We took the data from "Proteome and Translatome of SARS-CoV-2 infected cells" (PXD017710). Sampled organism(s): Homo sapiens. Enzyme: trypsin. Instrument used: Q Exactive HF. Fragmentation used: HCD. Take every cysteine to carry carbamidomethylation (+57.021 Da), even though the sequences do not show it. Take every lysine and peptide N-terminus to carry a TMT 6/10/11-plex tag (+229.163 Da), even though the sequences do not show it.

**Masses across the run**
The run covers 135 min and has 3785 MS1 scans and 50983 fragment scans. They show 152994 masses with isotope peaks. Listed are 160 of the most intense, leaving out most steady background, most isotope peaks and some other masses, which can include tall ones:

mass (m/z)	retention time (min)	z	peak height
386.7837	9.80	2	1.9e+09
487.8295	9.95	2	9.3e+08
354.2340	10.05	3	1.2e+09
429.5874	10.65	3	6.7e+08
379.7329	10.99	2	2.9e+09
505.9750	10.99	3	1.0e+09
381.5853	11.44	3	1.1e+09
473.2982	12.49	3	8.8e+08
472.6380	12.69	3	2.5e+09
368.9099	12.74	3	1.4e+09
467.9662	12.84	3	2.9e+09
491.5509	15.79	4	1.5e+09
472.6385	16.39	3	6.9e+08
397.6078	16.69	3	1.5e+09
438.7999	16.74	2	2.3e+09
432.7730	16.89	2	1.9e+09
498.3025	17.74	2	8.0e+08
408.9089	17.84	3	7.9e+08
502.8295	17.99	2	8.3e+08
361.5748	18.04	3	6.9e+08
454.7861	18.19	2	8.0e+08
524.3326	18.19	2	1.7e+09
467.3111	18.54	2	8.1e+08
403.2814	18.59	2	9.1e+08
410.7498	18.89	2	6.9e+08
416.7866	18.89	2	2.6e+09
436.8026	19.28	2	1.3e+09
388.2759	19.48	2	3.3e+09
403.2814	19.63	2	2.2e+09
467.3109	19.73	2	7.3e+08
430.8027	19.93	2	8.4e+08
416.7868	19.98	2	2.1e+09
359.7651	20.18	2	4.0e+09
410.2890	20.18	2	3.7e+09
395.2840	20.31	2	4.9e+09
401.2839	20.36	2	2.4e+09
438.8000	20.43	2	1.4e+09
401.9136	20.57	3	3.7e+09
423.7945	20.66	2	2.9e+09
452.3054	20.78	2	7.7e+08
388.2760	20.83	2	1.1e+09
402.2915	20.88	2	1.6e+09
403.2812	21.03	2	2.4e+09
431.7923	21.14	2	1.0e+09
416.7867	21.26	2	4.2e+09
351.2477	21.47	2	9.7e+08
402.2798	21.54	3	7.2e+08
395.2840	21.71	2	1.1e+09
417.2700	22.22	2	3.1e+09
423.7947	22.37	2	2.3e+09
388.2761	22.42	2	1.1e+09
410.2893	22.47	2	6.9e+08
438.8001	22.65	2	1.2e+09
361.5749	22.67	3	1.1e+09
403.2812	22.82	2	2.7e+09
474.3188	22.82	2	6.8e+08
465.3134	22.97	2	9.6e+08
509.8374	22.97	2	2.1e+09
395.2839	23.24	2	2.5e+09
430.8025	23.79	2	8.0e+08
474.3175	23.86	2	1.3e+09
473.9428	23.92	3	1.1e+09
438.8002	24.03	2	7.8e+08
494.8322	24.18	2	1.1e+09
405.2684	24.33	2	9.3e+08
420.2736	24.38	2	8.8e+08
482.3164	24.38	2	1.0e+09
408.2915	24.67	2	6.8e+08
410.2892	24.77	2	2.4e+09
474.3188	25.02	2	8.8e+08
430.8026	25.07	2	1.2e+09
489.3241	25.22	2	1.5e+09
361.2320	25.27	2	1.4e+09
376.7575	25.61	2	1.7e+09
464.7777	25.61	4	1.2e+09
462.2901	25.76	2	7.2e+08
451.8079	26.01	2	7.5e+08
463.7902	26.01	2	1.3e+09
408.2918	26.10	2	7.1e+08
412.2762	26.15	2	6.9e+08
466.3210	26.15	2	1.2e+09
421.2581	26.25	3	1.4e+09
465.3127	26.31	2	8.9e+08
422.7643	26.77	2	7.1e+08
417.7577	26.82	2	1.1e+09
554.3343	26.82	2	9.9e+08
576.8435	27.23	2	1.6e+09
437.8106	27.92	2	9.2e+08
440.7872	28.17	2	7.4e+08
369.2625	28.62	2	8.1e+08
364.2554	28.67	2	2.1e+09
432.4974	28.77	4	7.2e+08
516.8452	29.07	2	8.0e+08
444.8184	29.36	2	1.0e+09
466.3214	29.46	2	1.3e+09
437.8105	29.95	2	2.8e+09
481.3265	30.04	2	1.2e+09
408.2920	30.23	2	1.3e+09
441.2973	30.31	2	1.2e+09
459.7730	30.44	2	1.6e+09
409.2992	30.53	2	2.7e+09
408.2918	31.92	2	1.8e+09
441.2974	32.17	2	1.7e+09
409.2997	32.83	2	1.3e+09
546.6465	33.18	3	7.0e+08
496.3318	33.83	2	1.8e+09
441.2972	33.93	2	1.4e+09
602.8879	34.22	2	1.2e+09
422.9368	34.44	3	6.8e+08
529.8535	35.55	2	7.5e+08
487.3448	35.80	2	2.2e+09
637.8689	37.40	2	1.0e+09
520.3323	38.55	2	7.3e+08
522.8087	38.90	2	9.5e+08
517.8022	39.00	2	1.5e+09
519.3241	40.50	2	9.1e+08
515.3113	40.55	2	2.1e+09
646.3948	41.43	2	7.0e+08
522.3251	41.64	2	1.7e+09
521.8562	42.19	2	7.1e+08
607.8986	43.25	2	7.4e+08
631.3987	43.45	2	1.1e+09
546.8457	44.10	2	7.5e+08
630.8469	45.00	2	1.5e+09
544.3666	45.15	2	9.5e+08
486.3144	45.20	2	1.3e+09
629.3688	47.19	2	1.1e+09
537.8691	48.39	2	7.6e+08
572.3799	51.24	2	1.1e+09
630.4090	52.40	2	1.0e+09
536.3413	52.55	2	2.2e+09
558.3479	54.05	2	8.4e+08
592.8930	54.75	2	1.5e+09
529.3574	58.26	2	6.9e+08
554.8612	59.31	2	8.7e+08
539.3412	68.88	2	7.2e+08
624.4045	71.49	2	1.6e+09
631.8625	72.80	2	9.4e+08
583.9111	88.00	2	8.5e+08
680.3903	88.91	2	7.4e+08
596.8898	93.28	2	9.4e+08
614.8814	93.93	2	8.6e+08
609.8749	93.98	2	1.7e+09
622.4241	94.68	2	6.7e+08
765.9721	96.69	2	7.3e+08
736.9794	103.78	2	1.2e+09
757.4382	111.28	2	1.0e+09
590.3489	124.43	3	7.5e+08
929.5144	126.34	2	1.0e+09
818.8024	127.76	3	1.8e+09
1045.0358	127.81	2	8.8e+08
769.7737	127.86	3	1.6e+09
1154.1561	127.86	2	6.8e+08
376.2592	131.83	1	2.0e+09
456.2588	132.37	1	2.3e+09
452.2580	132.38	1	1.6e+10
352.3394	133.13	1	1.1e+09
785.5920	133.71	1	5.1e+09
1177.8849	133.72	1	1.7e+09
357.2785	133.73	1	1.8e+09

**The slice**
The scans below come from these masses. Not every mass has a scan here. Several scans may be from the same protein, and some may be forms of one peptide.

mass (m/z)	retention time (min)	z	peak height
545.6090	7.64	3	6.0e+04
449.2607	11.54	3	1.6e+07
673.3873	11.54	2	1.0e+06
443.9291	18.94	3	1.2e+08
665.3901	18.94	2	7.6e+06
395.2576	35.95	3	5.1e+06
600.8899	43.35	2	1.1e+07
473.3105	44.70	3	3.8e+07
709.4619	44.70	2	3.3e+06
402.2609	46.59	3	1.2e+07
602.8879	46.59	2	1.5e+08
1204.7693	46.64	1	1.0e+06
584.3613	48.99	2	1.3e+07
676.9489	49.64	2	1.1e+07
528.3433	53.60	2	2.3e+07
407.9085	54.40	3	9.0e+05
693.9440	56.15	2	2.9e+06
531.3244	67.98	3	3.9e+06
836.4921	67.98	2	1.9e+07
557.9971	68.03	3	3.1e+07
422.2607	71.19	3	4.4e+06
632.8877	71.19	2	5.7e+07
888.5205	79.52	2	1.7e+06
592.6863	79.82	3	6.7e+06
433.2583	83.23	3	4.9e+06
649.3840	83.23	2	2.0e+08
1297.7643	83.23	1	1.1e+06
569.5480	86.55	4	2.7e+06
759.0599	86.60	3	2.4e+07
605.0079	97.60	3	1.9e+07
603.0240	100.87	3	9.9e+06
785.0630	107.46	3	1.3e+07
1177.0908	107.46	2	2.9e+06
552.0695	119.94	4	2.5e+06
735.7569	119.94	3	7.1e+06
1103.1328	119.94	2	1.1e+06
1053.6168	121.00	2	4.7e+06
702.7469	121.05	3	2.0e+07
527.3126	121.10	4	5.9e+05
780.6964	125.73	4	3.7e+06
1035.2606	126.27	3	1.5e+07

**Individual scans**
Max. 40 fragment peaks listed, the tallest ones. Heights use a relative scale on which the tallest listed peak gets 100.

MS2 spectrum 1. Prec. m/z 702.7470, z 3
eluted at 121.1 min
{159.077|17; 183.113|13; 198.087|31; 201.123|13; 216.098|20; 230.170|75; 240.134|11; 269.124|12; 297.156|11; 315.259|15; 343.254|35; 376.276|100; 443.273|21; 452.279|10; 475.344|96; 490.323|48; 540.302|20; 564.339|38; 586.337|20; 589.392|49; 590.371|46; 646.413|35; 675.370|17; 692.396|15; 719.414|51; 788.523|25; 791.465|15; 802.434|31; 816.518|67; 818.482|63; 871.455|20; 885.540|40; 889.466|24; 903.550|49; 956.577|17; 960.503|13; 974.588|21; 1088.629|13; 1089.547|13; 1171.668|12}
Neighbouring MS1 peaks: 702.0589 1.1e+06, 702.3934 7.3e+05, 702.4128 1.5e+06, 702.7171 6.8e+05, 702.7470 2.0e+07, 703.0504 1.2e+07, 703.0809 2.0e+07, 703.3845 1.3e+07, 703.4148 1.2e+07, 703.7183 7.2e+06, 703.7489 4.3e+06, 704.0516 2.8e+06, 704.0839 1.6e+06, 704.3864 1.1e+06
Leading candidate: IFVGGLSANTVVEDVK
ID confidence: very strong, 99%
Fragment assignments: 376.276: y1 | 475.344: y2 | 590.371: y3 | 719.414: y4 | 818.482: y5 | 343.254: b1 | 490.323: b2 | 589.392: b3 | 646.413: b4 | 816.518: b6 | 903.550: b7 | 974.588: b8 | 1088.629: b9 | 885.540: b7-H2O | 956.577: b8-H2O | 1171.668: b10-H2O | 315.259: a1 | 788.523: a6 | 159.077: SA internal | 183.113: LS-H2O internal | 198.087: NT-H2O internal | 201.123: LS internal | 216.098: NT internal | 230.170: cleaved tag
Apparently also in the isolation window: YFYVSAEQVVQGMK (3+), giving 540.302: b2 | 564.339: y3 | 692.396: y4 | 791.465: y5 | 802.434: b4 | 889.466: b5 | 960.503: b6 | 1089.547: b7

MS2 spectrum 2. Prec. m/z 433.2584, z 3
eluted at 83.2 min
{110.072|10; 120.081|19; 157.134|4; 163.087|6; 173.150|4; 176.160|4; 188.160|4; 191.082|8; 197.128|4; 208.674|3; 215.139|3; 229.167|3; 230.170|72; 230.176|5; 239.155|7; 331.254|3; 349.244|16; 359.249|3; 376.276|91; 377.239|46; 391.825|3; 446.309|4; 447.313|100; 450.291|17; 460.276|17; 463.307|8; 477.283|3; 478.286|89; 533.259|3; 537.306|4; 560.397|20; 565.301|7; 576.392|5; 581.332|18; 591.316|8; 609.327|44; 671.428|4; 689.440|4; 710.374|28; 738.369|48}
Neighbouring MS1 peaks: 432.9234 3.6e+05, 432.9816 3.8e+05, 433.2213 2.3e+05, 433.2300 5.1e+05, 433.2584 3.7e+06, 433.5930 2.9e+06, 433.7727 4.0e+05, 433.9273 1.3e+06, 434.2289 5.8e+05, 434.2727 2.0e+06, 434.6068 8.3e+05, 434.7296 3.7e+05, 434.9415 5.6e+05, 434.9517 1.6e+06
Leading candidate: FTMELAK
ID confidence: very strong, 99%
Fragment assignments: 376.276: y1 | 447.313: y2 | 560.397: y3 | 689.440: y4 | 377.239: b1 | 478.286: b2 | 609.327: b3 | 738.369: b4 | 359.249: y1-NH3 | 671.428: y4-H2O | 460.276: b2-H2O | 591.316: b3-H2O | 349.244: a1 | 450.291: a2 | 581.332: a3 | 710.374: a4 | 120.081: imm F | 230.170: cleaved tag

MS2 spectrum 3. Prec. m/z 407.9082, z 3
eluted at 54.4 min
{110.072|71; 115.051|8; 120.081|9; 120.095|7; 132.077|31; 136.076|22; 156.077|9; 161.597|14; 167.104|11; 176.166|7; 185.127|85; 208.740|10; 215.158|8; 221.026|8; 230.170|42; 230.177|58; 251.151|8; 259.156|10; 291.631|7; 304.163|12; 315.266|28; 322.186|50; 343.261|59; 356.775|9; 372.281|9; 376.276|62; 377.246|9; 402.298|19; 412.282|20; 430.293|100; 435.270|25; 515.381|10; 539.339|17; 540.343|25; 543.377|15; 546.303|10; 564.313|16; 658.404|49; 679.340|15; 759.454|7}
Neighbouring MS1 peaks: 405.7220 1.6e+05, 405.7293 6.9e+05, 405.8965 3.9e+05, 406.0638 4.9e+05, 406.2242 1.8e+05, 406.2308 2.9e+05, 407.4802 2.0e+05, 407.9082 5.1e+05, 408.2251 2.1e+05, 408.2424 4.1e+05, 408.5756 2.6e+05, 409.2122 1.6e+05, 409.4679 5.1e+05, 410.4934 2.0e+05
Leading candidate: LSLEDLFR
ID confidence: weak, 50%
Competing matches: LSLDELFR, weak, 45%
These differ by one swap of neighbours.
Fragment assignments, assuming the first: 322.186: y2 | 161.597: y2²⁺ | 435.270: y3 | 679.340: y5 | 515.381: a3 | 120.081: imm F | 230.170: cleaved tag

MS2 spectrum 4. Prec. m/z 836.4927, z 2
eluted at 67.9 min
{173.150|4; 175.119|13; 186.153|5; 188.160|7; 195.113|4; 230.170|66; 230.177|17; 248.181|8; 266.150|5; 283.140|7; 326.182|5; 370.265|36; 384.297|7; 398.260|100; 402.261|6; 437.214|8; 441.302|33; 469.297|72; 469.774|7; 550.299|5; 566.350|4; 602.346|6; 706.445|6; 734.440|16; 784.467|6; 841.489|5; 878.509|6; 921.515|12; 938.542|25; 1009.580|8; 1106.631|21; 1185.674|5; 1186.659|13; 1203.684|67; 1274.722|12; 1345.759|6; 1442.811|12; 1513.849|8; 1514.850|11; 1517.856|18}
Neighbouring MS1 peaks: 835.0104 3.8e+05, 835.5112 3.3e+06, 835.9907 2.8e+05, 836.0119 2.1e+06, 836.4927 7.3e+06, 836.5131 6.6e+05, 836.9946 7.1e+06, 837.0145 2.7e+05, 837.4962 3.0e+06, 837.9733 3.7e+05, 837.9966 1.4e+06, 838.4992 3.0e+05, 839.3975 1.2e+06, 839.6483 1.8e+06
Leading candidate: PAAPPAPGPGQLTLR
ID confidence: very strong, 99%
Fragment assignments: 175.119: y1 | 784.467: y7 | 841.489: y8 | 938.542: y9 | 469.774: y9²⁺ | 1009.580: y10 | 1106.631: y11 | 1203.684: y12 | 602.346: y12²⁺ | 1274.722: y13 | 1345.759: y14 | 398.260: b2 | 469.297: b3 | 566.350: b4 | 734.440: b6 | 921.515: y9-NH3 | 1185.674: y12-H2O | 1186.659: y12-NH3 | 370.265: a2 | 441.302: a3 | 706.445: a6 | 195.113: PP internal | 266.150: APP internal | 283.140: PGQ internal | 437.214: PGPGQ internal | 550.299: PGPGQL internal | 230.170: cleaved tag

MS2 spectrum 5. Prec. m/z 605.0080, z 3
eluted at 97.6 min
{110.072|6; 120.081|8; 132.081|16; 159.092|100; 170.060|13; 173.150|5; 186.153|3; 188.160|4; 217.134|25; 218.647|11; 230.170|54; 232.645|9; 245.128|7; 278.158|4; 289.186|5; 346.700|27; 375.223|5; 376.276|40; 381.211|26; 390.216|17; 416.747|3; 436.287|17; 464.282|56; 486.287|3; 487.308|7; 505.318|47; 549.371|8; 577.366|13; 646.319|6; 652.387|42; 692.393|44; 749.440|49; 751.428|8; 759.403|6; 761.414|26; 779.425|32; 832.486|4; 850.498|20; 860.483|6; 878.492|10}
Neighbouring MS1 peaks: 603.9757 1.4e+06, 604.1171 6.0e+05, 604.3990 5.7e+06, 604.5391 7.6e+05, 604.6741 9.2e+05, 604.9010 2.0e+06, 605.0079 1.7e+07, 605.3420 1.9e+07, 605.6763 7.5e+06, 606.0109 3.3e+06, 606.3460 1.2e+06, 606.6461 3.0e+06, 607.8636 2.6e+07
Leading candidate: PHIDSVWPFEK
ID confidence: very strong, 99%
Fragment assignments: 376.276: y1 | 505.318: y2 | 652.387: y3 | 749.440: y4 | 375.223: y4²⁺ | 464.282: b2 | 232.645: b2²⁺ | 577.366: b3 | 289.186: b3²⁺ | 692.393: b4 | 346.700: b4²⁺ | 779.425: b5 | 390.216: b5²⁺ | 878.492: b6 | 487.308: y2-H2O | 761.414: b5-H2O | 381.211: b5-H2O²⁺ | 860.483: b6-H2O | 436.287: a2 | 549.371: a3 | 751.428: a5 | 850.498: a6 | 217.134: PF-CO internal | 245.128: PF internal | 110.072: imm H | 120.081: imm F | 159.092: imm W | 230.170: cleaved tag

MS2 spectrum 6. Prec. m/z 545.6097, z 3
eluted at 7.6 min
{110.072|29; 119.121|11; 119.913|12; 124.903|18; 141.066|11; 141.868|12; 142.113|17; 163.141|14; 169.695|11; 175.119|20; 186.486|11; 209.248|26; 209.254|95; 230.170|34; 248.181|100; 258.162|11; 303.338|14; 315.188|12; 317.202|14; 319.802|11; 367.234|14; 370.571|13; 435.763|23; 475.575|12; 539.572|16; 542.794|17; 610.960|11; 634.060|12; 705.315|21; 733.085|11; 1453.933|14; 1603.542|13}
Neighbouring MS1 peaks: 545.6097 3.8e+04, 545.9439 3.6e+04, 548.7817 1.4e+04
Leading candidate: unassigned

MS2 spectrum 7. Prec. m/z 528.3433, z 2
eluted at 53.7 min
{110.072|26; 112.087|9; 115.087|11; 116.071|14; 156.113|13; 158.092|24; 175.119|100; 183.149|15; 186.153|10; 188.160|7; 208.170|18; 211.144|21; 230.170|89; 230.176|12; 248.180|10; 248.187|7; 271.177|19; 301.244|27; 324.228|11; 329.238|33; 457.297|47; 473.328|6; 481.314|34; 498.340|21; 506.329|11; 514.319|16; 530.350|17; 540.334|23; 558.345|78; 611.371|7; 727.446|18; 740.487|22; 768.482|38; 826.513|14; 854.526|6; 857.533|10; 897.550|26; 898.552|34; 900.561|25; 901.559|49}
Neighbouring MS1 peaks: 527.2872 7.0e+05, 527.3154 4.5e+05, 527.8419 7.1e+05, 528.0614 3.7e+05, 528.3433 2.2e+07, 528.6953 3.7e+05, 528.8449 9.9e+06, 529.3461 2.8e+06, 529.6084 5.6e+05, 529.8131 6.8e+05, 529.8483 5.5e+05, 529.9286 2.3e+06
Leading candidate: VQTPLLR
ID confidence: very strong, 99%
Fragment assignments: 175.119: y1 | 498.340: y4 | 727.446: y6 | 329.238: b1 | 457.297: b2 | 558.345: b3 | 768.482: b5 | 158.092: y1-NH3 | 271.177: y2-NH3 | 481.314: y4-NH3 | 540.334: b3-H2O | 301.244: a1 | 530.350: a3 | 740.487: a5 | 183.149: PL-CO internal | 211.144: PL internal | 324.228: PLL internal | 112.087: imm R-NH3 | 230.170: cleaved tag

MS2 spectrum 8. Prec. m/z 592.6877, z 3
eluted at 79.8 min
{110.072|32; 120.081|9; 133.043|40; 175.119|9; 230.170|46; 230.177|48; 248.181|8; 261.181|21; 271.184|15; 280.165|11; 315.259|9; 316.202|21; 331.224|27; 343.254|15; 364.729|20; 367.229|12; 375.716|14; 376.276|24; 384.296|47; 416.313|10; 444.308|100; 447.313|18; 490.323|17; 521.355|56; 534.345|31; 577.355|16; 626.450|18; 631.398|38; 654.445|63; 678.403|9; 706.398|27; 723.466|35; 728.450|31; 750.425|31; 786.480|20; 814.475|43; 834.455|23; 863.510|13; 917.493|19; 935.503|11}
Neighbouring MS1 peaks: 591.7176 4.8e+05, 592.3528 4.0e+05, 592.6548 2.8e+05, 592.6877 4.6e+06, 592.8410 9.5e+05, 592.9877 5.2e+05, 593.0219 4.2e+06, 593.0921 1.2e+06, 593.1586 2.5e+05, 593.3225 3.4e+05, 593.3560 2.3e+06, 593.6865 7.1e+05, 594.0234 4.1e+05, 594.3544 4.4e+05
Leading candidate: IFSEQTIPPSAK
ID confidence: strong, 90%
Fragment assignments: 376.276: y1 | 447.313: y2 | 534.345: y3 | 631.398: y4 | 316.202: y4²⁺ | 728.450: y5 | 364.729: y5²⁺ | 343.254: b1 | 490.323: b2 | 577.355: b3 | 706.398: b4 | 834.455: b5 | 935.503: b6 | 917.493: b6-H2O | 315.259: a1 | 678.403: a4 | 120.081: imm F | 230.170: cleaved tag

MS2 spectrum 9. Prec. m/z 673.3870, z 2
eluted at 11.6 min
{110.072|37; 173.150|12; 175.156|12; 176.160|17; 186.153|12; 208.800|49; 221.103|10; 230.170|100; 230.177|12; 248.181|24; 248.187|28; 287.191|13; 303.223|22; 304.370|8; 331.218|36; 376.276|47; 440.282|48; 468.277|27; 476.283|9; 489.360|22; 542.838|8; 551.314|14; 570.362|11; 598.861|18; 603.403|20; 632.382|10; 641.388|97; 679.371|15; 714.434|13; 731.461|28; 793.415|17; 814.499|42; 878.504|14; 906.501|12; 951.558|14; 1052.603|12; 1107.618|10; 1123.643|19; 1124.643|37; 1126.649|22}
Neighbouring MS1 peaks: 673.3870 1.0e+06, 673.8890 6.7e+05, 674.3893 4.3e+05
Leading candidate: THM(ox)QNIK
ID confidence: very strong, 99%
Fragment assignments: 376.276: y1 | 489.360: y2 | 603.403: y3 | 731.461: y4 | 878.504: y5 | 331.218: b1 | 468.277: b2 | 714.434: y4-NH3 | 814.499: y5-CH4SO | 951.558: y6-CH4SO | 551.314: b3-CH4SO | 679.371: b4-CH4SO | 793.415: b5-CH4SO | 906.501: b6-CH4SO | 303.223: a1 | 440.282: a2 | 641.388: parent-CH4SO²⁺ | 110.072: imm H | 230.170: cleaved tag

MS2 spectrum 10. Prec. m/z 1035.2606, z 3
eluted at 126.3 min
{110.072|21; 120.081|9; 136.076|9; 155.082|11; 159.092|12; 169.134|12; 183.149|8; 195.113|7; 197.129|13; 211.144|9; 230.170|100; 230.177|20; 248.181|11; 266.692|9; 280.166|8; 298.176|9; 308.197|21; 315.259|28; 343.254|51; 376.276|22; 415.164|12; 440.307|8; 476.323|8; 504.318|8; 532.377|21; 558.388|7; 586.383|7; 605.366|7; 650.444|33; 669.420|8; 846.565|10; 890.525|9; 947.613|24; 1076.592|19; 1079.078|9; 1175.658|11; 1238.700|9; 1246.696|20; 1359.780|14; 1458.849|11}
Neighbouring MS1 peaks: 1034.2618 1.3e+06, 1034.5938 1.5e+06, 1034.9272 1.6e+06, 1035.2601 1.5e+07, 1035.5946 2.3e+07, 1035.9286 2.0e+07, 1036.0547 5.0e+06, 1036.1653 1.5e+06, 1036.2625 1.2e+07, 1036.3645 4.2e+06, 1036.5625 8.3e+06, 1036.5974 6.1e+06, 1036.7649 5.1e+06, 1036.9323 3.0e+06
Leading candidate: LPPLPVTPGMEGAGVVIAVGEGVSDRK
ID confidence: very strong, 99%
Fragment assignments: 376.276: y1 | 532.377: y2 | 266.692: y2²⁺ | 890.525: y6 | 1076.592: y8 | 1175.658: y9 | 1246.696: y10 | 1359.780: y11 | 1458.849: y12 | 1079.078: y20²⁺ | 343.254: b1 | 440.307: b2 | 650.444: b4 | 846.565: b6 | 947.613: b7 | 315.259: a1 | 155.082: PG internal | 169.134: PV-CO internal | 183.149: PL-CO internal | 195.113: PP internal | 197.129: PV internal | 211.144: PL internal | 280.166: PVT-H2O internal | 298.176: PVT internal | 308.197: PPL internal | 415.164: PGME internal | 504.318: PPLPV internal | 605.366: PPLPVT internal | 230.170: cleaved tag

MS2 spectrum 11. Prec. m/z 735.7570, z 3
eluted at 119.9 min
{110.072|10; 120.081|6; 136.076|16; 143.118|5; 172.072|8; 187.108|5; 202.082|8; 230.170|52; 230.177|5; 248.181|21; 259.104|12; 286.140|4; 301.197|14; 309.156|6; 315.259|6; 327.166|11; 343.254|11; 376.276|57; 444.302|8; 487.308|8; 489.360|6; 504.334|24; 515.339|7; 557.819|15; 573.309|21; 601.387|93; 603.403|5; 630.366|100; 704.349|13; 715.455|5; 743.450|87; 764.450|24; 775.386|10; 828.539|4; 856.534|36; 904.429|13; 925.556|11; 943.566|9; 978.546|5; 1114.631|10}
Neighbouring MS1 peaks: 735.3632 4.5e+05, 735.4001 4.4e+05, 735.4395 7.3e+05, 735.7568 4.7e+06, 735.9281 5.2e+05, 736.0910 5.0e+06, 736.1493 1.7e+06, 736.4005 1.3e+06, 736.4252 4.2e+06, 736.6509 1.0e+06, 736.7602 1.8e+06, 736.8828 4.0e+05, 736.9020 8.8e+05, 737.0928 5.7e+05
Leading candidate: ITADLLSNGIDVYPQK
ID confidence: very strong, 99%
Fragment assignments: 376.276: y1 | 504.334: y2 | 601.387: y3 | 301.197: y3²⁺ | 764.450: y4 | 978.546: y6 | 343.254: b1 | 444.302: b2 | 515.339: b3 | 630.366: b4 | 743.450: b5 | 856.534: b6 | 943.566: b7 | 1114.631: b9 | 487.308: y2-NH3 | 925.556: b7-H2O | 315.259: a1 | 715.455: a5 | 828.539: a6 | 172.072: NG internal | 202.082: SN internal | 259.104: SNG internal | 286.140: GID internal | 136.076: imm Y | 230.170: cleaved tag

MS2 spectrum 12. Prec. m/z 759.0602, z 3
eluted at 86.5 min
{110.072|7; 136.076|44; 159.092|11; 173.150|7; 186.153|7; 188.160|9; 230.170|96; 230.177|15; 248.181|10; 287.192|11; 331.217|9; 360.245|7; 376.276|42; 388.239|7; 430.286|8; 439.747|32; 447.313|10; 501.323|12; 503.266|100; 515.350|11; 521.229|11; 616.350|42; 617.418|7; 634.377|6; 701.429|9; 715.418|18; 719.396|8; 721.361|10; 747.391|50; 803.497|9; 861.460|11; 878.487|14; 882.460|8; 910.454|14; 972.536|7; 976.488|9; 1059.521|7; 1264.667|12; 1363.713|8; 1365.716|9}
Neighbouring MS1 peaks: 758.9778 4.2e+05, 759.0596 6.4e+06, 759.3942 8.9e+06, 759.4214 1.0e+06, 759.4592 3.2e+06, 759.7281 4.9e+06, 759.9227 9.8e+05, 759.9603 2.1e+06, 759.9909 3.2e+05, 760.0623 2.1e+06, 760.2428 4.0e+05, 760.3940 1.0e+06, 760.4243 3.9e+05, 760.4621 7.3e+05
Leading candidate: GTDIMYTGTLDCWRK
ID confidence: very strong, 99%
Fragment assignments: 376.276: y1 | 878.487: y4 | 439.747: y4²⁺ | 1264.667: y8 | 1365.716: y9 | 287.192: b1 | 388.239: b2 | 503.266: b3 | 616.350: b4 | 747.391: b5 | 910.454: b6 | 515.350: y2-NH3 | 701.429: y3-NH3 | 861.460: y4-NH3 | 976.488: y5-NH3 | 360.245: a2 | 719.396: a5 | 882.460: a6 | 136.076: imm Y | 159.092: imm W | 230.170: cleaved tag

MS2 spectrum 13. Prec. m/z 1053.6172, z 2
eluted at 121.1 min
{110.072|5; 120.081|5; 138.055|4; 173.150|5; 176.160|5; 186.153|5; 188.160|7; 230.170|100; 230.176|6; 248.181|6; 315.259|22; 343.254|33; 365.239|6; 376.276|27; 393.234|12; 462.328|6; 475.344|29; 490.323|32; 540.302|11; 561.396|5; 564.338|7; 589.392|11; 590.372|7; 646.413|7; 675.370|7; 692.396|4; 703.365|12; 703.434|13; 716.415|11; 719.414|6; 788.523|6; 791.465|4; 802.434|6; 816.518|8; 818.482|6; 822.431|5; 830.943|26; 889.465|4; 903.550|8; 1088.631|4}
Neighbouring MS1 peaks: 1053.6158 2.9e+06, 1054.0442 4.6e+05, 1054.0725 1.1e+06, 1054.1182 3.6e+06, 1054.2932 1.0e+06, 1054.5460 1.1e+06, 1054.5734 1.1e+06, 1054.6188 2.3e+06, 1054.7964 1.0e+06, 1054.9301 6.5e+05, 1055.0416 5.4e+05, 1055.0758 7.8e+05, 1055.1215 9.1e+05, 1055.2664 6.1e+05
The same neutral mass as scan 1, at another charge and at about the same time. The peaks in common include that scan's b6, b7, b9, y1, y2, y3, y4 and y5.
Leading candidate: IFVGGLSANTVVEDVK
ID confidence: very strong, 99%
Fragment assignments: 376.276: y1 | 475.344: y2 | 590.372: y3 | 719.414: y4 | 818.482: y5 | 343.254: b1 | 490.323: b2 | 589.392: b3 | 646.413: b4 | 703.434: b5 | 816.518: b6 | 903.550: b7 | 1088.631: b9 | 315.259: a1 | 462.328: a2 | 561.396: a3 | 788.523: a6 | 120.081: imm F | 230.170: cleaved tag

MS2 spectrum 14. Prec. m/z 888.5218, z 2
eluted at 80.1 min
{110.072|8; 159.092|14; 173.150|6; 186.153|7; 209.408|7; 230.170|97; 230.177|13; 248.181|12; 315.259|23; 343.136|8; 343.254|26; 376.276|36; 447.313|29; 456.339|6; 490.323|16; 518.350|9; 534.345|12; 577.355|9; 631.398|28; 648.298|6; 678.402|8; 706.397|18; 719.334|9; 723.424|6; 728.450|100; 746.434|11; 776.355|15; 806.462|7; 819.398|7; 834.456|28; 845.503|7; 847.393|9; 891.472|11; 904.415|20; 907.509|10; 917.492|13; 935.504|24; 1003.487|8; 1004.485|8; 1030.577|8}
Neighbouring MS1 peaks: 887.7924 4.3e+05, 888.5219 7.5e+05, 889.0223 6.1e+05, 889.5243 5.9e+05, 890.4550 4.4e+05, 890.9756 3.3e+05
The same neutral mass as scan 8, at another charge and at about the same time. Recurring here: scan 8's b4, b5, b6, y1, y2, y3, y4 and y5.
Leading candidate: IFSEQTIPPSAK
ID confidence: very strong, 99%
Fragment assignments: 376.276: y1 | 447.313: y2 | 534.345: y3 | 631.398: y4 | 728.450: y5 | 343.254: b1 | 490.323: b2 | 577.355: b3 | 706.397: b4 | 834.456: b5 | 935.504: b6 | 917.492: b6-H2O | 1030.577: b7-H2O | 315.259: a1 | 678.402: a4 | 806.462: a5 | 907.509: a6 | 230.170: cleaved tag

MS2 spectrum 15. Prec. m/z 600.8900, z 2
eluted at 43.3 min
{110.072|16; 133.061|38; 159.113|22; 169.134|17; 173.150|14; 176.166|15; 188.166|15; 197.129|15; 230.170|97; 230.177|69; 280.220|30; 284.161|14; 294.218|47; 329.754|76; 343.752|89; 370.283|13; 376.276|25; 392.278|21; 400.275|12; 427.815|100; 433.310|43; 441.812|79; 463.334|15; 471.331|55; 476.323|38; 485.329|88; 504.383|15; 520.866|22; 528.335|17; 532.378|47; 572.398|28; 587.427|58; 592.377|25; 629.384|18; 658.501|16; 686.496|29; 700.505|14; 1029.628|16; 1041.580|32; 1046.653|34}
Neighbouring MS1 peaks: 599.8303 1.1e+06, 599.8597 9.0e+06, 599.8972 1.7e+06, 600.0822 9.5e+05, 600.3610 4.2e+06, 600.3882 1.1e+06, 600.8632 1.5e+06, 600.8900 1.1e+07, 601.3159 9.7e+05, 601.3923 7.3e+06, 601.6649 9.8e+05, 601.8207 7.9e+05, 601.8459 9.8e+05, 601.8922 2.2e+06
Leading candidate: GLQTPVK
ID confidence: strong, 90%
Fragment assignments: 376.276: y1 | 572.398: y3 | 400.275: b2 | 528.335: b3 | 629.384: b4 | 592.377: parent-NH3²⁺ | 230.170: cleaved tag

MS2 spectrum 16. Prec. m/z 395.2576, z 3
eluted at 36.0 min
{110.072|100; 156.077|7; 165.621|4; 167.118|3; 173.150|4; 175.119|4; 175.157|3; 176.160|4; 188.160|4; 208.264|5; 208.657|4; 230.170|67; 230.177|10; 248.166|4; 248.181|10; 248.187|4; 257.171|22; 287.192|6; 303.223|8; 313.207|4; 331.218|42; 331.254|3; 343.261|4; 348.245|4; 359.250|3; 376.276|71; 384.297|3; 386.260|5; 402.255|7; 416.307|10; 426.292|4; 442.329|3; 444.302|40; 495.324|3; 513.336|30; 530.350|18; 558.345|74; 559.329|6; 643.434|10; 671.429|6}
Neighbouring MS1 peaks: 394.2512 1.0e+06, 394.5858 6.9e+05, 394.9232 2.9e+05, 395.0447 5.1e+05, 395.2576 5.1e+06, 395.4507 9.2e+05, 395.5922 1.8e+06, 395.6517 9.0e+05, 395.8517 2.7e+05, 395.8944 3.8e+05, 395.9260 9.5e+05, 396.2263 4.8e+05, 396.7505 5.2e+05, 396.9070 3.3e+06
Leading candidate: no peptide assigned

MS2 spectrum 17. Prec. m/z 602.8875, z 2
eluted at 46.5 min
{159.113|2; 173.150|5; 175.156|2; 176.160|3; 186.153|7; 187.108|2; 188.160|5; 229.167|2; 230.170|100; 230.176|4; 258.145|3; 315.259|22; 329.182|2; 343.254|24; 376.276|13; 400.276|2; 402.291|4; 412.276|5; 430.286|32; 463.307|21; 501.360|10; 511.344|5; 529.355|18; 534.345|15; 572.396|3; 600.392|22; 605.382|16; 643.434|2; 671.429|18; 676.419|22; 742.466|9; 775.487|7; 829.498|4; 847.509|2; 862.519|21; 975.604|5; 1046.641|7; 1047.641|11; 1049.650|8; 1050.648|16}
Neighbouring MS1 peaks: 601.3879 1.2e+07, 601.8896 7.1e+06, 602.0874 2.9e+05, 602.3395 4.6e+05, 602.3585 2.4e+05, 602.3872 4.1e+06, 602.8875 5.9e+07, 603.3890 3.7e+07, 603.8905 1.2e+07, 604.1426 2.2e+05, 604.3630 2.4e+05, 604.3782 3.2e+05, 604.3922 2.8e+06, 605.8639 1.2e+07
Leading candidate: ISVAAASK
ID confidence: very strong, 99%
Fragment assignments: 376.276: y1 | 463.307: y2 | 534.345: y3 | 605.382: y4 | 676.419: y5 | 775.487: y6 | 862.519: y7 | 343.254: b1 | 430.286: b2 | 529.355: b3 | 600.392: b4 | 671.429: b5 | 742.466: b6 | 829.498: b7 | 412.276: b2-H2O | 511.344: b3-H2O | 315.259: a1 | 402.291: a2 | 501.360: a3 | 572.396: a4 | 643.434: a5 | 159.113: SV-CO internal | 187.108: SV internal | 258.145: SVA internal | 329.182: SVAA internal | 230.170: cleaved tag

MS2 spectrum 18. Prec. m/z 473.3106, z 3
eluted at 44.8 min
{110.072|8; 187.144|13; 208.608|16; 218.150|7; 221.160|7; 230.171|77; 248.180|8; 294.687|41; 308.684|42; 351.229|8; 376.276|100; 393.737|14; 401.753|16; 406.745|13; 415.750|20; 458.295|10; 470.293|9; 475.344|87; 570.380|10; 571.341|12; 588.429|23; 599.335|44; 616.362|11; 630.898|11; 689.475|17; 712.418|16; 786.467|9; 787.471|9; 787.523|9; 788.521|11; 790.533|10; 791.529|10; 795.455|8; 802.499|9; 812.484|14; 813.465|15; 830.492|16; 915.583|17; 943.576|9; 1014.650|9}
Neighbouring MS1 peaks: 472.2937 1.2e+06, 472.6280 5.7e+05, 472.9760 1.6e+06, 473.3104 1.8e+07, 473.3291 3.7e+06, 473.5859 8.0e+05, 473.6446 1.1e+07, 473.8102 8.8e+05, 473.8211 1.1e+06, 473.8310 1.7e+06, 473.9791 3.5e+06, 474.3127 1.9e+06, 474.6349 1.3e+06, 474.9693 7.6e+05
Leading candidate: RTEITIVK
ID confidence: very strong, 99%
Fragment assignments: 376.276: y1 | 475.344: y2 | 588.429: y3 | 689.475: y4 | 616.362: b3 | 308.684: b3²⁺ | 830.492: b5 | 415.750: b5²⁺ | 943.576: b6 | 470.293: b2-NH3 | 599.335: b3-NH3 | 712.418: b4-NH3 | 812.484: b5-H2O | 813.465: b5-NH3 | 406.745: b5-H2O²⁺ | 802.499: a5 | 915.583: a6 | 230.171: cleaved tag

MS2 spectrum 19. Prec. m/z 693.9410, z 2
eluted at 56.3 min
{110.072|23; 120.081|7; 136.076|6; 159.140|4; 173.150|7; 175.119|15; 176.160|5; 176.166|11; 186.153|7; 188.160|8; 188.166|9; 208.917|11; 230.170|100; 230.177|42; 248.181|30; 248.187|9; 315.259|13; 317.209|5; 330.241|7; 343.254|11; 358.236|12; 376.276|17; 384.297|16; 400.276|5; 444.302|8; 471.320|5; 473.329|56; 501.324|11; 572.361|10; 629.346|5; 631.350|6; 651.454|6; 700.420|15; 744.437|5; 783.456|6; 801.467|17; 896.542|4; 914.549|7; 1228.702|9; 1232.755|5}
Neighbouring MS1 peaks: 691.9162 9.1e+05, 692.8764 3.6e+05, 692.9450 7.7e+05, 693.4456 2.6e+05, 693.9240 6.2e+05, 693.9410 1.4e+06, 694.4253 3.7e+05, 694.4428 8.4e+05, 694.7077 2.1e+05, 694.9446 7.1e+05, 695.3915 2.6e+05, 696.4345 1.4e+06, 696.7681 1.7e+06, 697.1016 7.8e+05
Leading candidate: ITGAQTLPK
ID confidence: very strong, 99%
Fragment assignments: 376.276: y1 | 473.329: y2 | 343.254: b1 | 444.302: b2 | 501.324: b3 | 572.361: b4 | 700.420: b5 | 801.467: b6 | 914.549: b7 | 783.456: b6-H2O | 896.542: b7-H2O | 315.259: a1 | 230.170: cleaved tag

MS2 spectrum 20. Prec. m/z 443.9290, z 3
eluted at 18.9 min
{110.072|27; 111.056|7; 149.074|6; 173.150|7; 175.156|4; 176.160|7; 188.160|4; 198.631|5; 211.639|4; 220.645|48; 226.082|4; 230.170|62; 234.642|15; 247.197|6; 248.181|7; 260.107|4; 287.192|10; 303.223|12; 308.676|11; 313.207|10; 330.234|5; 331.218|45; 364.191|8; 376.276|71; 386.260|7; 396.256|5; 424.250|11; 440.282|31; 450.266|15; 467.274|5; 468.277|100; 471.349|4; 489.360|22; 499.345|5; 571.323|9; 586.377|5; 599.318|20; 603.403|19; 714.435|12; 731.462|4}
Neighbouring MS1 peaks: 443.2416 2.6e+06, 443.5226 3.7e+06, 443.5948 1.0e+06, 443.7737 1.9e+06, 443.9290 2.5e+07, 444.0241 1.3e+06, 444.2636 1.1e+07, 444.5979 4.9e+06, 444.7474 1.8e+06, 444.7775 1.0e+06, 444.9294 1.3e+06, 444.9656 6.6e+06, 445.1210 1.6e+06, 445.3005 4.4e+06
Compared with scan 9, this peptide measures about 15.99 Da lighter. The peaks in common include scan 9's b1, b2, y1, y2, y3 and y4.
Leading candidate: THMQNIK
ID confidence: very strong, 99%
Fragment assignments: 376.276: y1 | 489.360: y2 | 603.403: y3 | 731.462: y4 | 331.218: b1 | 468.277: b2 | 234.642: b2²⁺ | 599.318: b3 | 364.191: b4²⁺ | 471.349: y2-H2O | 586.377: y3-NH3 | 714.435: y4-NH3 | 450.266: b2-H2O | 303.223: a1 | 440.282: a2 | 571.323: a3 | 260.107: MQ internal | 110.072: imm H | 230.170: cleaved tag

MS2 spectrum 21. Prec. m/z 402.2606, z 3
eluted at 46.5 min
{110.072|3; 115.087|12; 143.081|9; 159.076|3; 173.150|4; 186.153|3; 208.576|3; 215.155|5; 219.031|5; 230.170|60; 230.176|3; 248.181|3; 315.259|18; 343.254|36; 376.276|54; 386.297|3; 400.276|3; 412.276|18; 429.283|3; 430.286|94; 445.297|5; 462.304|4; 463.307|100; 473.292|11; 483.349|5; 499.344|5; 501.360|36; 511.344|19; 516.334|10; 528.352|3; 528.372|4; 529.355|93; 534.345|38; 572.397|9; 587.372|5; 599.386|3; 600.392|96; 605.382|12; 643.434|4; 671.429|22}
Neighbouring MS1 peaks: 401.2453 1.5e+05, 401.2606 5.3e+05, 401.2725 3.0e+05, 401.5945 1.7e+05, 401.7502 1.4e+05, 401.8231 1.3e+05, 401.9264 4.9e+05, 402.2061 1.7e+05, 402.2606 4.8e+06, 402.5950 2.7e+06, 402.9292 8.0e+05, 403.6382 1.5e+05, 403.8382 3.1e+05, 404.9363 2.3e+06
Same neutral mass as scan 17, in a different charge state and at about the same time. Shared peaks include that scan's b2, b3, b4, b5, y1, y2, y3 and y4.
Leading candidate: ISVAAASK
ID confidence: very strong, 99%
Fragment assignments: 376.276: y1 | 463.307: y2 | 534.345: y3 | 605.382: y4 | 343.254: b1 | 430.286: b2 | 529.355: b3 | 600.392: b4 | 671.429: b5 | 445.297: y2-H2O | 516.334: y3-H2O | 587.372: y4-H2O | 412.276: b2-H2O | 511.344: b3-H2O | 315.259: a1 | 501.360: a3 | 572.397: a4 | 643.434: a5 | 115.087: AA-CO internal | 143.081: AA internal | 159.076: AS internal | 230.170: cleaved tag

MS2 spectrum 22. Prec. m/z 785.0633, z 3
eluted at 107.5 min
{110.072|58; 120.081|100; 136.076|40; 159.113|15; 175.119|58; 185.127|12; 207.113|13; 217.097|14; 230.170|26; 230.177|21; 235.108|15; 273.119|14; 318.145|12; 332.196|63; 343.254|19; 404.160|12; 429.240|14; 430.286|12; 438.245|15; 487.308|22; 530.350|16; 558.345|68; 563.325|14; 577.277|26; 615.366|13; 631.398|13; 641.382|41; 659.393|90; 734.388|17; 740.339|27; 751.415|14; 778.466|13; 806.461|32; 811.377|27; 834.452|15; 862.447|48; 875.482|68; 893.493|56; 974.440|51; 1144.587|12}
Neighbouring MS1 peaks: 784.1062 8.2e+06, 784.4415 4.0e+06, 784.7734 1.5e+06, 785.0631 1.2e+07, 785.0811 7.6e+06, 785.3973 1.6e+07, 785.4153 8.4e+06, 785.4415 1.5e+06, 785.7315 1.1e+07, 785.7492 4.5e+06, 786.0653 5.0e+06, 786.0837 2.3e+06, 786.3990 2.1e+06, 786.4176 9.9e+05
Leading candidate: ISGATFSVGSGSVYAYGVMDR
ID confidence: very strong, 99%
Fragment assignments: 175.119: y1 | 577.277: y5 | 740.339: y6 | 811.377: y7 | 974.440: y8 | 343.254: b1 | 430.286: b2 | 487.308: b3 | 558.345: b4 | 659.393: b5 | 806.461: b6 | 893.493: b7 | 273.119: y2-NH3 | 404.160: y3-NH3 | 641.382: b5-H2O | 875.482: b7-H2O | 530.350: a4 | 631.398: a5 | 778.466: a6 | 207.113: FS-CO internal | 217.097: FS-H2O internal | 235.108: FS internal | 120.081: imm F | 136.076: imm Y | 230.170: cleaved tag

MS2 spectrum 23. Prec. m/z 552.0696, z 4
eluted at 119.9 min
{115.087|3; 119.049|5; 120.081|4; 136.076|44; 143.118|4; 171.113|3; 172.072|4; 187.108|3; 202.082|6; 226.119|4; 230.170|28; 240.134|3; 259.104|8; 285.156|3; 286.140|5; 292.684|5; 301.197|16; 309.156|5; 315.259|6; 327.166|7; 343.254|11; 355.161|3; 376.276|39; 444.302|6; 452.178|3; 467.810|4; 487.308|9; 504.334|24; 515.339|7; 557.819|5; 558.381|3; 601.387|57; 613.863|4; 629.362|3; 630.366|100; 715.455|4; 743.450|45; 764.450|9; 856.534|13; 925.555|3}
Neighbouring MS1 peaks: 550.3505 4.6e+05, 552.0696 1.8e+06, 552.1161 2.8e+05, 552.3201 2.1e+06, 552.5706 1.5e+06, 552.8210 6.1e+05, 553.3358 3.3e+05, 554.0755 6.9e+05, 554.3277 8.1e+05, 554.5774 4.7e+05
Same neutral mass as scan 11, at another charge and at about the same time. Recurring here: that scan's b4, b5, b6, y1, y2, y3, y3²⁺ and y4.
Leading candidate: ITADLLSNGIDVYPQK
ID confidence: very strong, 99%
Fragment assignments: 376.276: y1 | 504.334: y2 | 601.387: y3 | 301.197: y3²⁺ | 764.450: y4 | 343.254: b1 | 444.302: b2 | 515.339: b3 | 630.366: b4 | 743.450: b5 | 856.534: b6 | 487.308: y2-NH3 | 292.684: y3-NH3²⁺ | 925.555: b7-H2O | 315.259: a1 | 715.455: a5 | 143.118: GI-CO internal | 171.113: GI internal | 172.072: NG internal | 202.082: SN internal | 226.119: PQ internal | 259.104: SNG internal | 285.156: NGI internal | 286.140: GID internal | 136.076: imm Y | 230.170: cleaved tag

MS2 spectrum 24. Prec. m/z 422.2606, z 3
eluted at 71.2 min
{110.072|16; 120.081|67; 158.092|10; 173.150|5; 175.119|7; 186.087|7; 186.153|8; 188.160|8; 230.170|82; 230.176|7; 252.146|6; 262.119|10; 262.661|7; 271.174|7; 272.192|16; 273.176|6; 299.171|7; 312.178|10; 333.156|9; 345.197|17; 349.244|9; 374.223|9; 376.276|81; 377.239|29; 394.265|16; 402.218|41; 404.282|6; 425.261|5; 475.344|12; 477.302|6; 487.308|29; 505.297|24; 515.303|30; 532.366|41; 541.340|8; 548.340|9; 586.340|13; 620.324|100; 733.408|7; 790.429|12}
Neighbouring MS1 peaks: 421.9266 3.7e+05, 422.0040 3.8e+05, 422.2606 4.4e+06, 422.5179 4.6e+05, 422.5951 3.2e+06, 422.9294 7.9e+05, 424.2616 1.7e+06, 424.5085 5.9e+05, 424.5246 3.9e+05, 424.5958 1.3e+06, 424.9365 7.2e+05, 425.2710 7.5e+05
Leading candidate: FQDLGVK
ID confidence: very strong, 99%
Fragment assignments: 376.276: y1 | 475.344: y2 | 532.366: y3 | 377.239: b1 | 505.297: b2 | 620.324: b3 | 733.408: b4 | 790.429: b5 | 349.244: a1 | 477.302: a2 | 120.081: imm F | 230.170: cleaved tag

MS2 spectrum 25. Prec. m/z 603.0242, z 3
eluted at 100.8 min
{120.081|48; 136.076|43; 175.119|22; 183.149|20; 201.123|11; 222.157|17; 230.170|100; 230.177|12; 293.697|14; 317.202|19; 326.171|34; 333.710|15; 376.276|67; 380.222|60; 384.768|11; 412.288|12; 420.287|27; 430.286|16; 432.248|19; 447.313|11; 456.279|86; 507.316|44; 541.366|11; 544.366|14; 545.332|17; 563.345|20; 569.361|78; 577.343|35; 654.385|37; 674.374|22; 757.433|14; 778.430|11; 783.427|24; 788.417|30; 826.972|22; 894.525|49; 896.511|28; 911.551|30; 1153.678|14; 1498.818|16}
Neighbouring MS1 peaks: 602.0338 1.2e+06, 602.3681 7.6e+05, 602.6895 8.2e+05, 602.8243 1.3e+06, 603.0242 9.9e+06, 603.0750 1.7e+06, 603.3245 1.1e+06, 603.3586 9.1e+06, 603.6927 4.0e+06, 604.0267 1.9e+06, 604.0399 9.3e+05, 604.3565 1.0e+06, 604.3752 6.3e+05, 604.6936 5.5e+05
Leading candidate: SLRPLDIEFMK
ID confidence: moderate, 65%
Competing matches: SLRPLDLEFMK, very weak, 30%
Mass alone cannot separate the I and L versions.
Fragment assignments, assuming the first: 376.276: y1 | 507.316: y2 | 654.385: y3 | 783.427: y4 | 896.511: y5 | 317.202: b1 | 430.286: b2 | 293.697: b3²⁺ | 911.551: b6 | 456.279: b6²⁺ | 1153.678: b8 | 577.343: b8²⁺ | 569.361: b3-NH3 | 333.710: b4-NH3²⁺ | 894.525: b6-NH3 | 326.171: PLD internal | 120.081: imm F | 230.170: cleaved tag

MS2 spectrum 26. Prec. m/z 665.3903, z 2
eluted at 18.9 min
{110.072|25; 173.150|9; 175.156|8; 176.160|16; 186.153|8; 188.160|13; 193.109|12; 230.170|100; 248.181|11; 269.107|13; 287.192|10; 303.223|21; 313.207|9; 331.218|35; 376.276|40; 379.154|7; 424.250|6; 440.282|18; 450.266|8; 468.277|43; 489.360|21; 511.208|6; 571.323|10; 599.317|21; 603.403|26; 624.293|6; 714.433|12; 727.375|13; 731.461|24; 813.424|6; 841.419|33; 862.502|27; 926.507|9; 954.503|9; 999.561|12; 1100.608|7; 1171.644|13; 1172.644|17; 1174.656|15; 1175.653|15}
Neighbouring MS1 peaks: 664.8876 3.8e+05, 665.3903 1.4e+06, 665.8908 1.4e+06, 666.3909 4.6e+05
The same neutral mass as scan 20, at another charge and at about the same time. Recurring here: that scan's b1, b2, b3, y1, y2, y3 and y4.
Leading candidate: THMQNIK
ID confidence: very strong, 99%
Fragment assignments: 376.276: y1 | 489.360: y2 | 603.403: y3 | 731.461: y4 | 862.502: y5 | 999.561: y6 | 331.218: b1 | 468.277: b2 | 599.317: b3 | 727.375: b4 | 841.419: b5 | 954.503: b6 | 714.433: y4-NH3 | 450.266: b2-H2O | 303.223: a1 | 440.282: a2 | 571.323: a3 | 813.424: a5 | 926.507: a6 | 269.107: HM internal | 511.208: HMQN internal | 110.072: imm H | 230.170: cleaved tag

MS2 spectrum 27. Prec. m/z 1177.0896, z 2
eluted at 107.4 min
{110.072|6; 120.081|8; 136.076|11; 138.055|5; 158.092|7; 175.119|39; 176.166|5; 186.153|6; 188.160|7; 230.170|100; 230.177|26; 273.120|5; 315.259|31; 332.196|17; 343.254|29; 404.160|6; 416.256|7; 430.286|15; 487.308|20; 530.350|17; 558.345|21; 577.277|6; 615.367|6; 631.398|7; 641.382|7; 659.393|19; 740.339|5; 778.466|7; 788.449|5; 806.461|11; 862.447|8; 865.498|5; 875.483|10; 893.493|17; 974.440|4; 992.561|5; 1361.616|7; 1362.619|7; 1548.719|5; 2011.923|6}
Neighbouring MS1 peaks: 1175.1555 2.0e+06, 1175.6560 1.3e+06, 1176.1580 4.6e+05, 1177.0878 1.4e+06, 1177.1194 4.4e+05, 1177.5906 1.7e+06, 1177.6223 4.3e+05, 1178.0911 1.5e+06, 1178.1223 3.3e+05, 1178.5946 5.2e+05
The same neutral mass as scan 22, in a different charge state and at about the same time. Shared peaks include that scan's b4, b5, b6, b7, y1, y5, y6 and y8.
Leading candidate: ISGATFSVGSGSVYAYGVMDR
ID confidence: very strong, 99%
Fragment assignments: 175.119: y1 | 577.277: y5 | 740.339: y6 | 974.440: y8 | 1361.616: y13 | 343.254: b1 | 430.286: b2 | 487.308: b3 | 558.345: b4 | 659.393: b5 | 806.461: b6 | 893.493: b7 | 992.561: b8 | 158.092: y1-NH3 | 273.120: y2-NH3 | 404.160: y3-NH3 | 641.382: b5-H2O | 788.449: b6-H2O | 875.483: b7-H2O | 315.259: a1 | 530.350: a4 | 631.398: a5 | 778.466: a6 | 865.498: a7 | 120.081: imm F | 136.076: imm Y | 230.170: cleaved tag | 1362.619: y13 isotope

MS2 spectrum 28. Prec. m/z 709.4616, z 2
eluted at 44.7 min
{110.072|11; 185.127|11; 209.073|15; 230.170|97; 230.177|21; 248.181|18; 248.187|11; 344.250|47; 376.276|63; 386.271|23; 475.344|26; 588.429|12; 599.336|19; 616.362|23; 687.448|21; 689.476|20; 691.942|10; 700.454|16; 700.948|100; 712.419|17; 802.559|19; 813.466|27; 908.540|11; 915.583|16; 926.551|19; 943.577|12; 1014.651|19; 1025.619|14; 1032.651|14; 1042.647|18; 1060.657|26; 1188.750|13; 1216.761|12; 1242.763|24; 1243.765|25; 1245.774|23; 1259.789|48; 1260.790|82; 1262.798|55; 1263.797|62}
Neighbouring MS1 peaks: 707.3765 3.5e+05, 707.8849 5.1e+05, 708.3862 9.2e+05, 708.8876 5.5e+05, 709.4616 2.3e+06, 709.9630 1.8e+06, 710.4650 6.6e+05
Same neutral mass as scan 18, at another charge and at about the same time. Shared peaks include scan 18's b3, b6, y1, y2, y3 and y4.
Leading candidate: RTEITIVK
ID confidence: very strong, 99%
Fragment assignments: 376.276: y1 | 475.344: y2 | 588.429: y3 | 689.476: y4 | 802.559: y5 | 1032.651: y7 | 386.271: b1 | 616.362: b3 | 943.577: b6 | 1042.647: b7 | 599.336: b3-NH3 | 712.419: b4-NH3 | 813.466: b5-NH3 | 926.551: b6-NH3 | 1025.619: b7-NH3 | 915.583: a6 | 1014.651: a7 | 700.454: parent-H2O²⁺ | 700.948: parent-NH3²⁺ | 230.170: cleaved tag

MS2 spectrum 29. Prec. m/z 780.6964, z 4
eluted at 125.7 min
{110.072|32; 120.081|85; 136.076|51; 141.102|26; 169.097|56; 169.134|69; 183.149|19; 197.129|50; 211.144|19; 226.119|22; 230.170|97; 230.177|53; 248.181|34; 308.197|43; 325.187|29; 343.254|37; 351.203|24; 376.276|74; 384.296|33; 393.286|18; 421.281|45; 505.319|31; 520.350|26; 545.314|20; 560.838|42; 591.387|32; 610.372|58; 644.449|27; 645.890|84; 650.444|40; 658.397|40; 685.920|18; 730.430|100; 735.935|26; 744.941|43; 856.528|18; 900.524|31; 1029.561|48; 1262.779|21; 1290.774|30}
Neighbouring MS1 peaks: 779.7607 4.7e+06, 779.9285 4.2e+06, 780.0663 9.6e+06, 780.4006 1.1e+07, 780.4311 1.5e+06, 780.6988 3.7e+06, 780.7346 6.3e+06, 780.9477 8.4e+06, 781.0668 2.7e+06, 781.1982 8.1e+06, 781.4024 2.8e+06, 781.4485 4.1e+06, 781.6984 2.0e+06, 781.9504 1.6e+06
Compared with scan 10, this peptide measures about 16.00 Da heavier. Recurring here: that scan's b1, b4 and y1.
Leading candidate: LPPLPVTPGM(ox)EGAGVVIAVGEGVSDRK
ID confidence: weak, 60%
Fragment assignments: 376.276: y1 | 343.254: b1 | 650.444: b4 | 1029.561: y19-H2O²⁺ | 230.170: cleaved tag

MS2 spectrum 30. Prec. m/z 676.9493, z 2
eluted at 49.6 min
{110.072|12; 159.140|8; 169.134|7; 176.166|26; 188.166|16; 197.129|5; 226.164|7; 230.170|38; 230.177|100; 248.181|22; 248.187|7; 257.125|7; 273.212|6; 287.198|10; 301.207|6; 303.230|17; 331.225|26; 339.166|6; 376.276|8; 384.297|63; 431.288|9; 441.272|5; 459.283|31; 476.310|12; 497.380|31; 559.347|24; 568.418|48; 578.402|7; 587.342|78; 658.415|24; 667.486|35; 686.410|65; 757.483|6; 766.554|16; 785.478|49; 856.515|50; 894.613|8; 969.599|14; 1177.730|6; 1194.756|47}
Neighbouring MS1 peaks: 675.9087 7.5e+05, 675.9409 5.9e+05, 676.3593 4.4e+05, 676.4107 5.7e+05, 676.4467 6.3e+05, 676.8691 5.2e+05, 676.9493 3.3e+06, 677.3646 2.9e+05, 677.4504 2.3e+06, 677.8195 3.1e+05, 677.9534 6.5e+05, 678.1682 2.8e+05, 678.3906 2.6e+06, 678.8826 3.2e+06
Leading candidate: no reliable match

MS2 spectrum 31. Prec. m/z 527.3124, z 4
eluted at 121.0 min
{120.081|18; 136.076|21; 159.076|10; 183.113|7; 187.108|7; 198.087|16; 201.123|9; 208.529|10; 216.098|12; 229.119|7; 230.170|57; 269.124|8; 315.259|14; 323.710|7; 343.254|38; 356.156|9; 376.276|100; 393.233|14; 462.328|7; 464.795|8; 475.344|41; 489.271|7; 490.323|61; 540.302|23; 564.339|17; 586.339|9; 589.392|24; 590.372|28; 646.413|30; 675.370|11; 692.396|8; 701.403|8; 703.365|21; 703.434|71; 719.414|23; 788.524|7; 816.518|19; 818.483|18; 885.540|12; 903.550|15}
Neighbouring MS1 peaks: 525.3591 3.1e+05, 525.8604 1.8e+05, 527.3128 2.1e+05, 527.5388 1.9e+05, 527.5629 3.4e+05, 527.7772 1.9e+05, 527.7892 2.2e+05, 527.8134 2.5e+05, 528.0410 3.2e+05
Same neutral mass as scan 13, in a different charge state and at about the same time. Shared peaks include that scan's b5, b6, b7, y1, y2, y3, y4 and y5.
Leading candidate: IFVGGLSANTVVEDVK
ID confidence: very strong, 99%
Fragment assignments: 376.276: y1 | 475.344: y2 | 590.372: y3 | 719.414: y4 | 818.483: y5 | 343.254: b1 | 490.323: b2 | 589.392: b3 | 646.413: b4 | 703.434: b5 | 816.518: b6 | 903.550: b7 | 701.403: y4-H2O | 885.540: b7-H2O | 315.259: a1 | 462.328: a2 | 788.524: a6 | 159.076: SA internal | 183.113: LS-H2O internal | 198.087: NT-H2O internal | 201.123: LS internal | 216.098: NT internal | 229.119: VE internal | 120.081: imm F | 230.170: cleaved tag

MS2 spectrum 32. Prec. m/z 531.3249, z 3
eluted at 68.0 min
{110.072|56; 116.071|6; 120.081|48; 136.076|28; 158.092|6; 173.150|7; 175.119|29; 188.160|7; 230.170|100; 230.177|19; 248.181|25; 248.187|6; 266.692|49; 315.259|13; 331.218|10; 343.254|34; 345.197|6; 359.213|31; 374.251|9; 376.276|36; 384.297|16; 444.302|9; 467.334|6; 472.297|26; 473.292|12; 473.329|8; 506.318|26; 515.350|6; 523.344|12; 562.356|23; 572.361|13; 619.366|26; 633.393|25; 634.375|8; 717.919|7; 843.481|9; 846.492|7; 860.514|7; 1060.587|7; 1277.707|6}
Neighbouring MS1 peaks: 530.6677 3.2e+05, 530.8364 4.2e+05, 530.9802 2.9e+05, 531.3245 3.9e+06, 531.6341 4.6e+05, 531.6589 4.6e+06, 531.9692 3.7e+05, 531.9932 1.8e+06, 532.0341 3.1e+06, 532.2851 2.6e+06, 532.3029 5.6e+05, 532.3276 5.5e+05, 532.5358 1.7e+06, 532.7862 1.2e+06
Leading candidate: Q(deam)IFLGGVDKR
ID confidence: very strong, 99%
Fragment assignments: 175.119: y1 | 266.692: y2²⁺ | 860.514: y6 | 359.213: b1 | 472.297: b2 | 619.366: b3 | 846.492: b6 | 1060.587: b8 | 158.092: y1-NH3 | 515.350: y2-NH3 | 843.481: y6-NH3 | 331.218: a1 | 444.302: a2 | 572.361: VDK internal | 120.081: imm F | 230.170: cleaved tag

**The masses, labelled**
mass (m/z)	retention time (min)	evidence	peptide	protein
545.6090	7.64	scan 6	unknown	-
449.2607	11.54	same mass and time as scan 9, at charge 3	THM(ox)QNIK	SEPTIN9
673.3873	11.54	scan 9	THM(ox)QNIK	SEPTIN9
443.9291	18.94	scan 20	THMQNIK	SEPTIN9
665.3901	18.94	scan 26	THMQNIK	SEPTIN9
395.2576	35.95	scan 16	unknown	-
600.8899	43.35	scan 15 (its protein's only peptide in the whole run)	GLQTPVK	SYNM (rests on one peptide)
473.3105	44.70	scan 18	RTEITIVK	SEPTIN9
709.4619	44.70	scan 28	RTEITIVK	SEPTIN9
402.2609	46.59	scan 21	ISVAAASK	PSMB5
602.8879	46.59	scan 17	ISVAAASK	PSMB5
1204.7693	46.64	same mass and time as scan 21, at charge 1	ISVAAASK	PSMB5
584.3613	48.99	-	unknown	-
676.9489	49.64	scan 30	unknown	-
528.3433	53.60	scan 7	VQTPLLR	SEPTIN9
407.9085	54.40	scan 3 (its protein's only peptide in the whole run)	LSLEDLFR (uncertain)	DPP10, if the peptide is right (rests on one peptide)
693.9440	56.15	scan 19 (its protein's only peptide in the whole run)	ITGAQTLPK	LRRC8D (rests on one peptide)
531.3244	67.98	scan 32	Q(deam)IFLGGVDKR	SLC25A5
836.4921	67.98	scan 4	PAAPPAPGPGQLTLR	VAT1
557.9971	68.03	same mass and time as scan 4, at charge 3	PAAPPAPGPGQLTLR	VAT1
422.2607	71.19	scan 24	FQDLGVK	SEPTIN9
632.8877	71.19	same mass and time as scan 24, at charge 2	FQDLGVK	SEPTIN9
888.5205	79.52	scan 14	IFSEQTIPPSAK	IDH3G
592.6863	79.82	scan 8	IFSEQTIPPSAK	IDH3G
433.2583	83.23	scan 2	FTMELAK	GLUD1 (or a close relative)
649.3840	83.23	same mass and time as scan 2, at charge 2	FTMELAK	GLUD1 (or a close relative)
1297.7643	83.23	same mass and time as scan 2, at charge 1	FTMELAK	GLUD1 (or a close relative)
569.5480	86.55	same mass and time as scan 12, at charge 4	GTDIMYTGTLDCWRK	SLC25A5
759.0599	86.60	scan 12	GTDIMYTGTLDCWRK	SLC25A5
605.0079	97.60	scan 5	PHIDSVWPFEK	VAT1
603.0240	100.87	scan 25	SLRPLDIEFMK (I or L uncertain)	SEPTIN9 (or a close relative)
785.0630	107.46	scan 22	ISGATFSVGSGSVYAYGVMDR	PSMB5
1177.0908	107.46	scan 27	ISGATFSVGSGSVYAYGVMDR	PSMB5
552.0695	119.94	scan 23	ITADLLSNGIDVYPQK	SEPTIN9
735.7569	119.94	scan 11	ITADLLSNGIDVYPQK	SEPTIN9
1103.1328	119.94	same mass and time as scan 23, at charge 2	ITADLLSNGIDVYPQK	SEPTIN9
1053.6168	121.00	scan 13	IFVGGLSANTVVEDVK	MSI2
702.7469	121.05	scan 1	IFVGGLSANTVVEDVK	MSI2
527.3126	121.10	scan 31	IFVGGLSANTVVEDVK	MSI2
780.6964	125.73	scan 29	LPPLPVTPGM(ox)EGAGVVIAVGEGVSDRK (uncertain)	VAT1, if the peptide is right
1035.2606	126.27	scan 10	LPPLPVTPGMEGAGVVIAVGEGVSDRK	VAT1

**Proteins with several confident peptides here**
- Scans 4, 5 and 10: 3 peptides of Synaptic vesicle membrane protein VAT-1 homolog (VAT1, Q99536). These scans cover residues 68-82, 103-129 and 356-366 of its 393 residues. Scan 29 may belong here too.
- Scans 7, 9, 11, 18, 20, 23, 24, 25, 26 and 28: 6 peptides of Septin-9 (SEPTIN9, Q9UHD8). These scans cover residues 47-53, 63-69, 149-156, 421-431, 461-476 and 543-549 of its 586 residues. 1 of the peptides could also come from a close relative.
- Scans 12 and 32: 2 peptides of ADP/ATP translocase 2 (SLC25A5, P05141). These scans cover residues 97-106 and 246-260 of its 298 residues.
- Scans 17, 21, 22 and 27: 2 peptides of Proteasome subunit beta type-5 (PSMB5, P28074). These scans cover residues 133-140 and 180-200 of its 263 residues.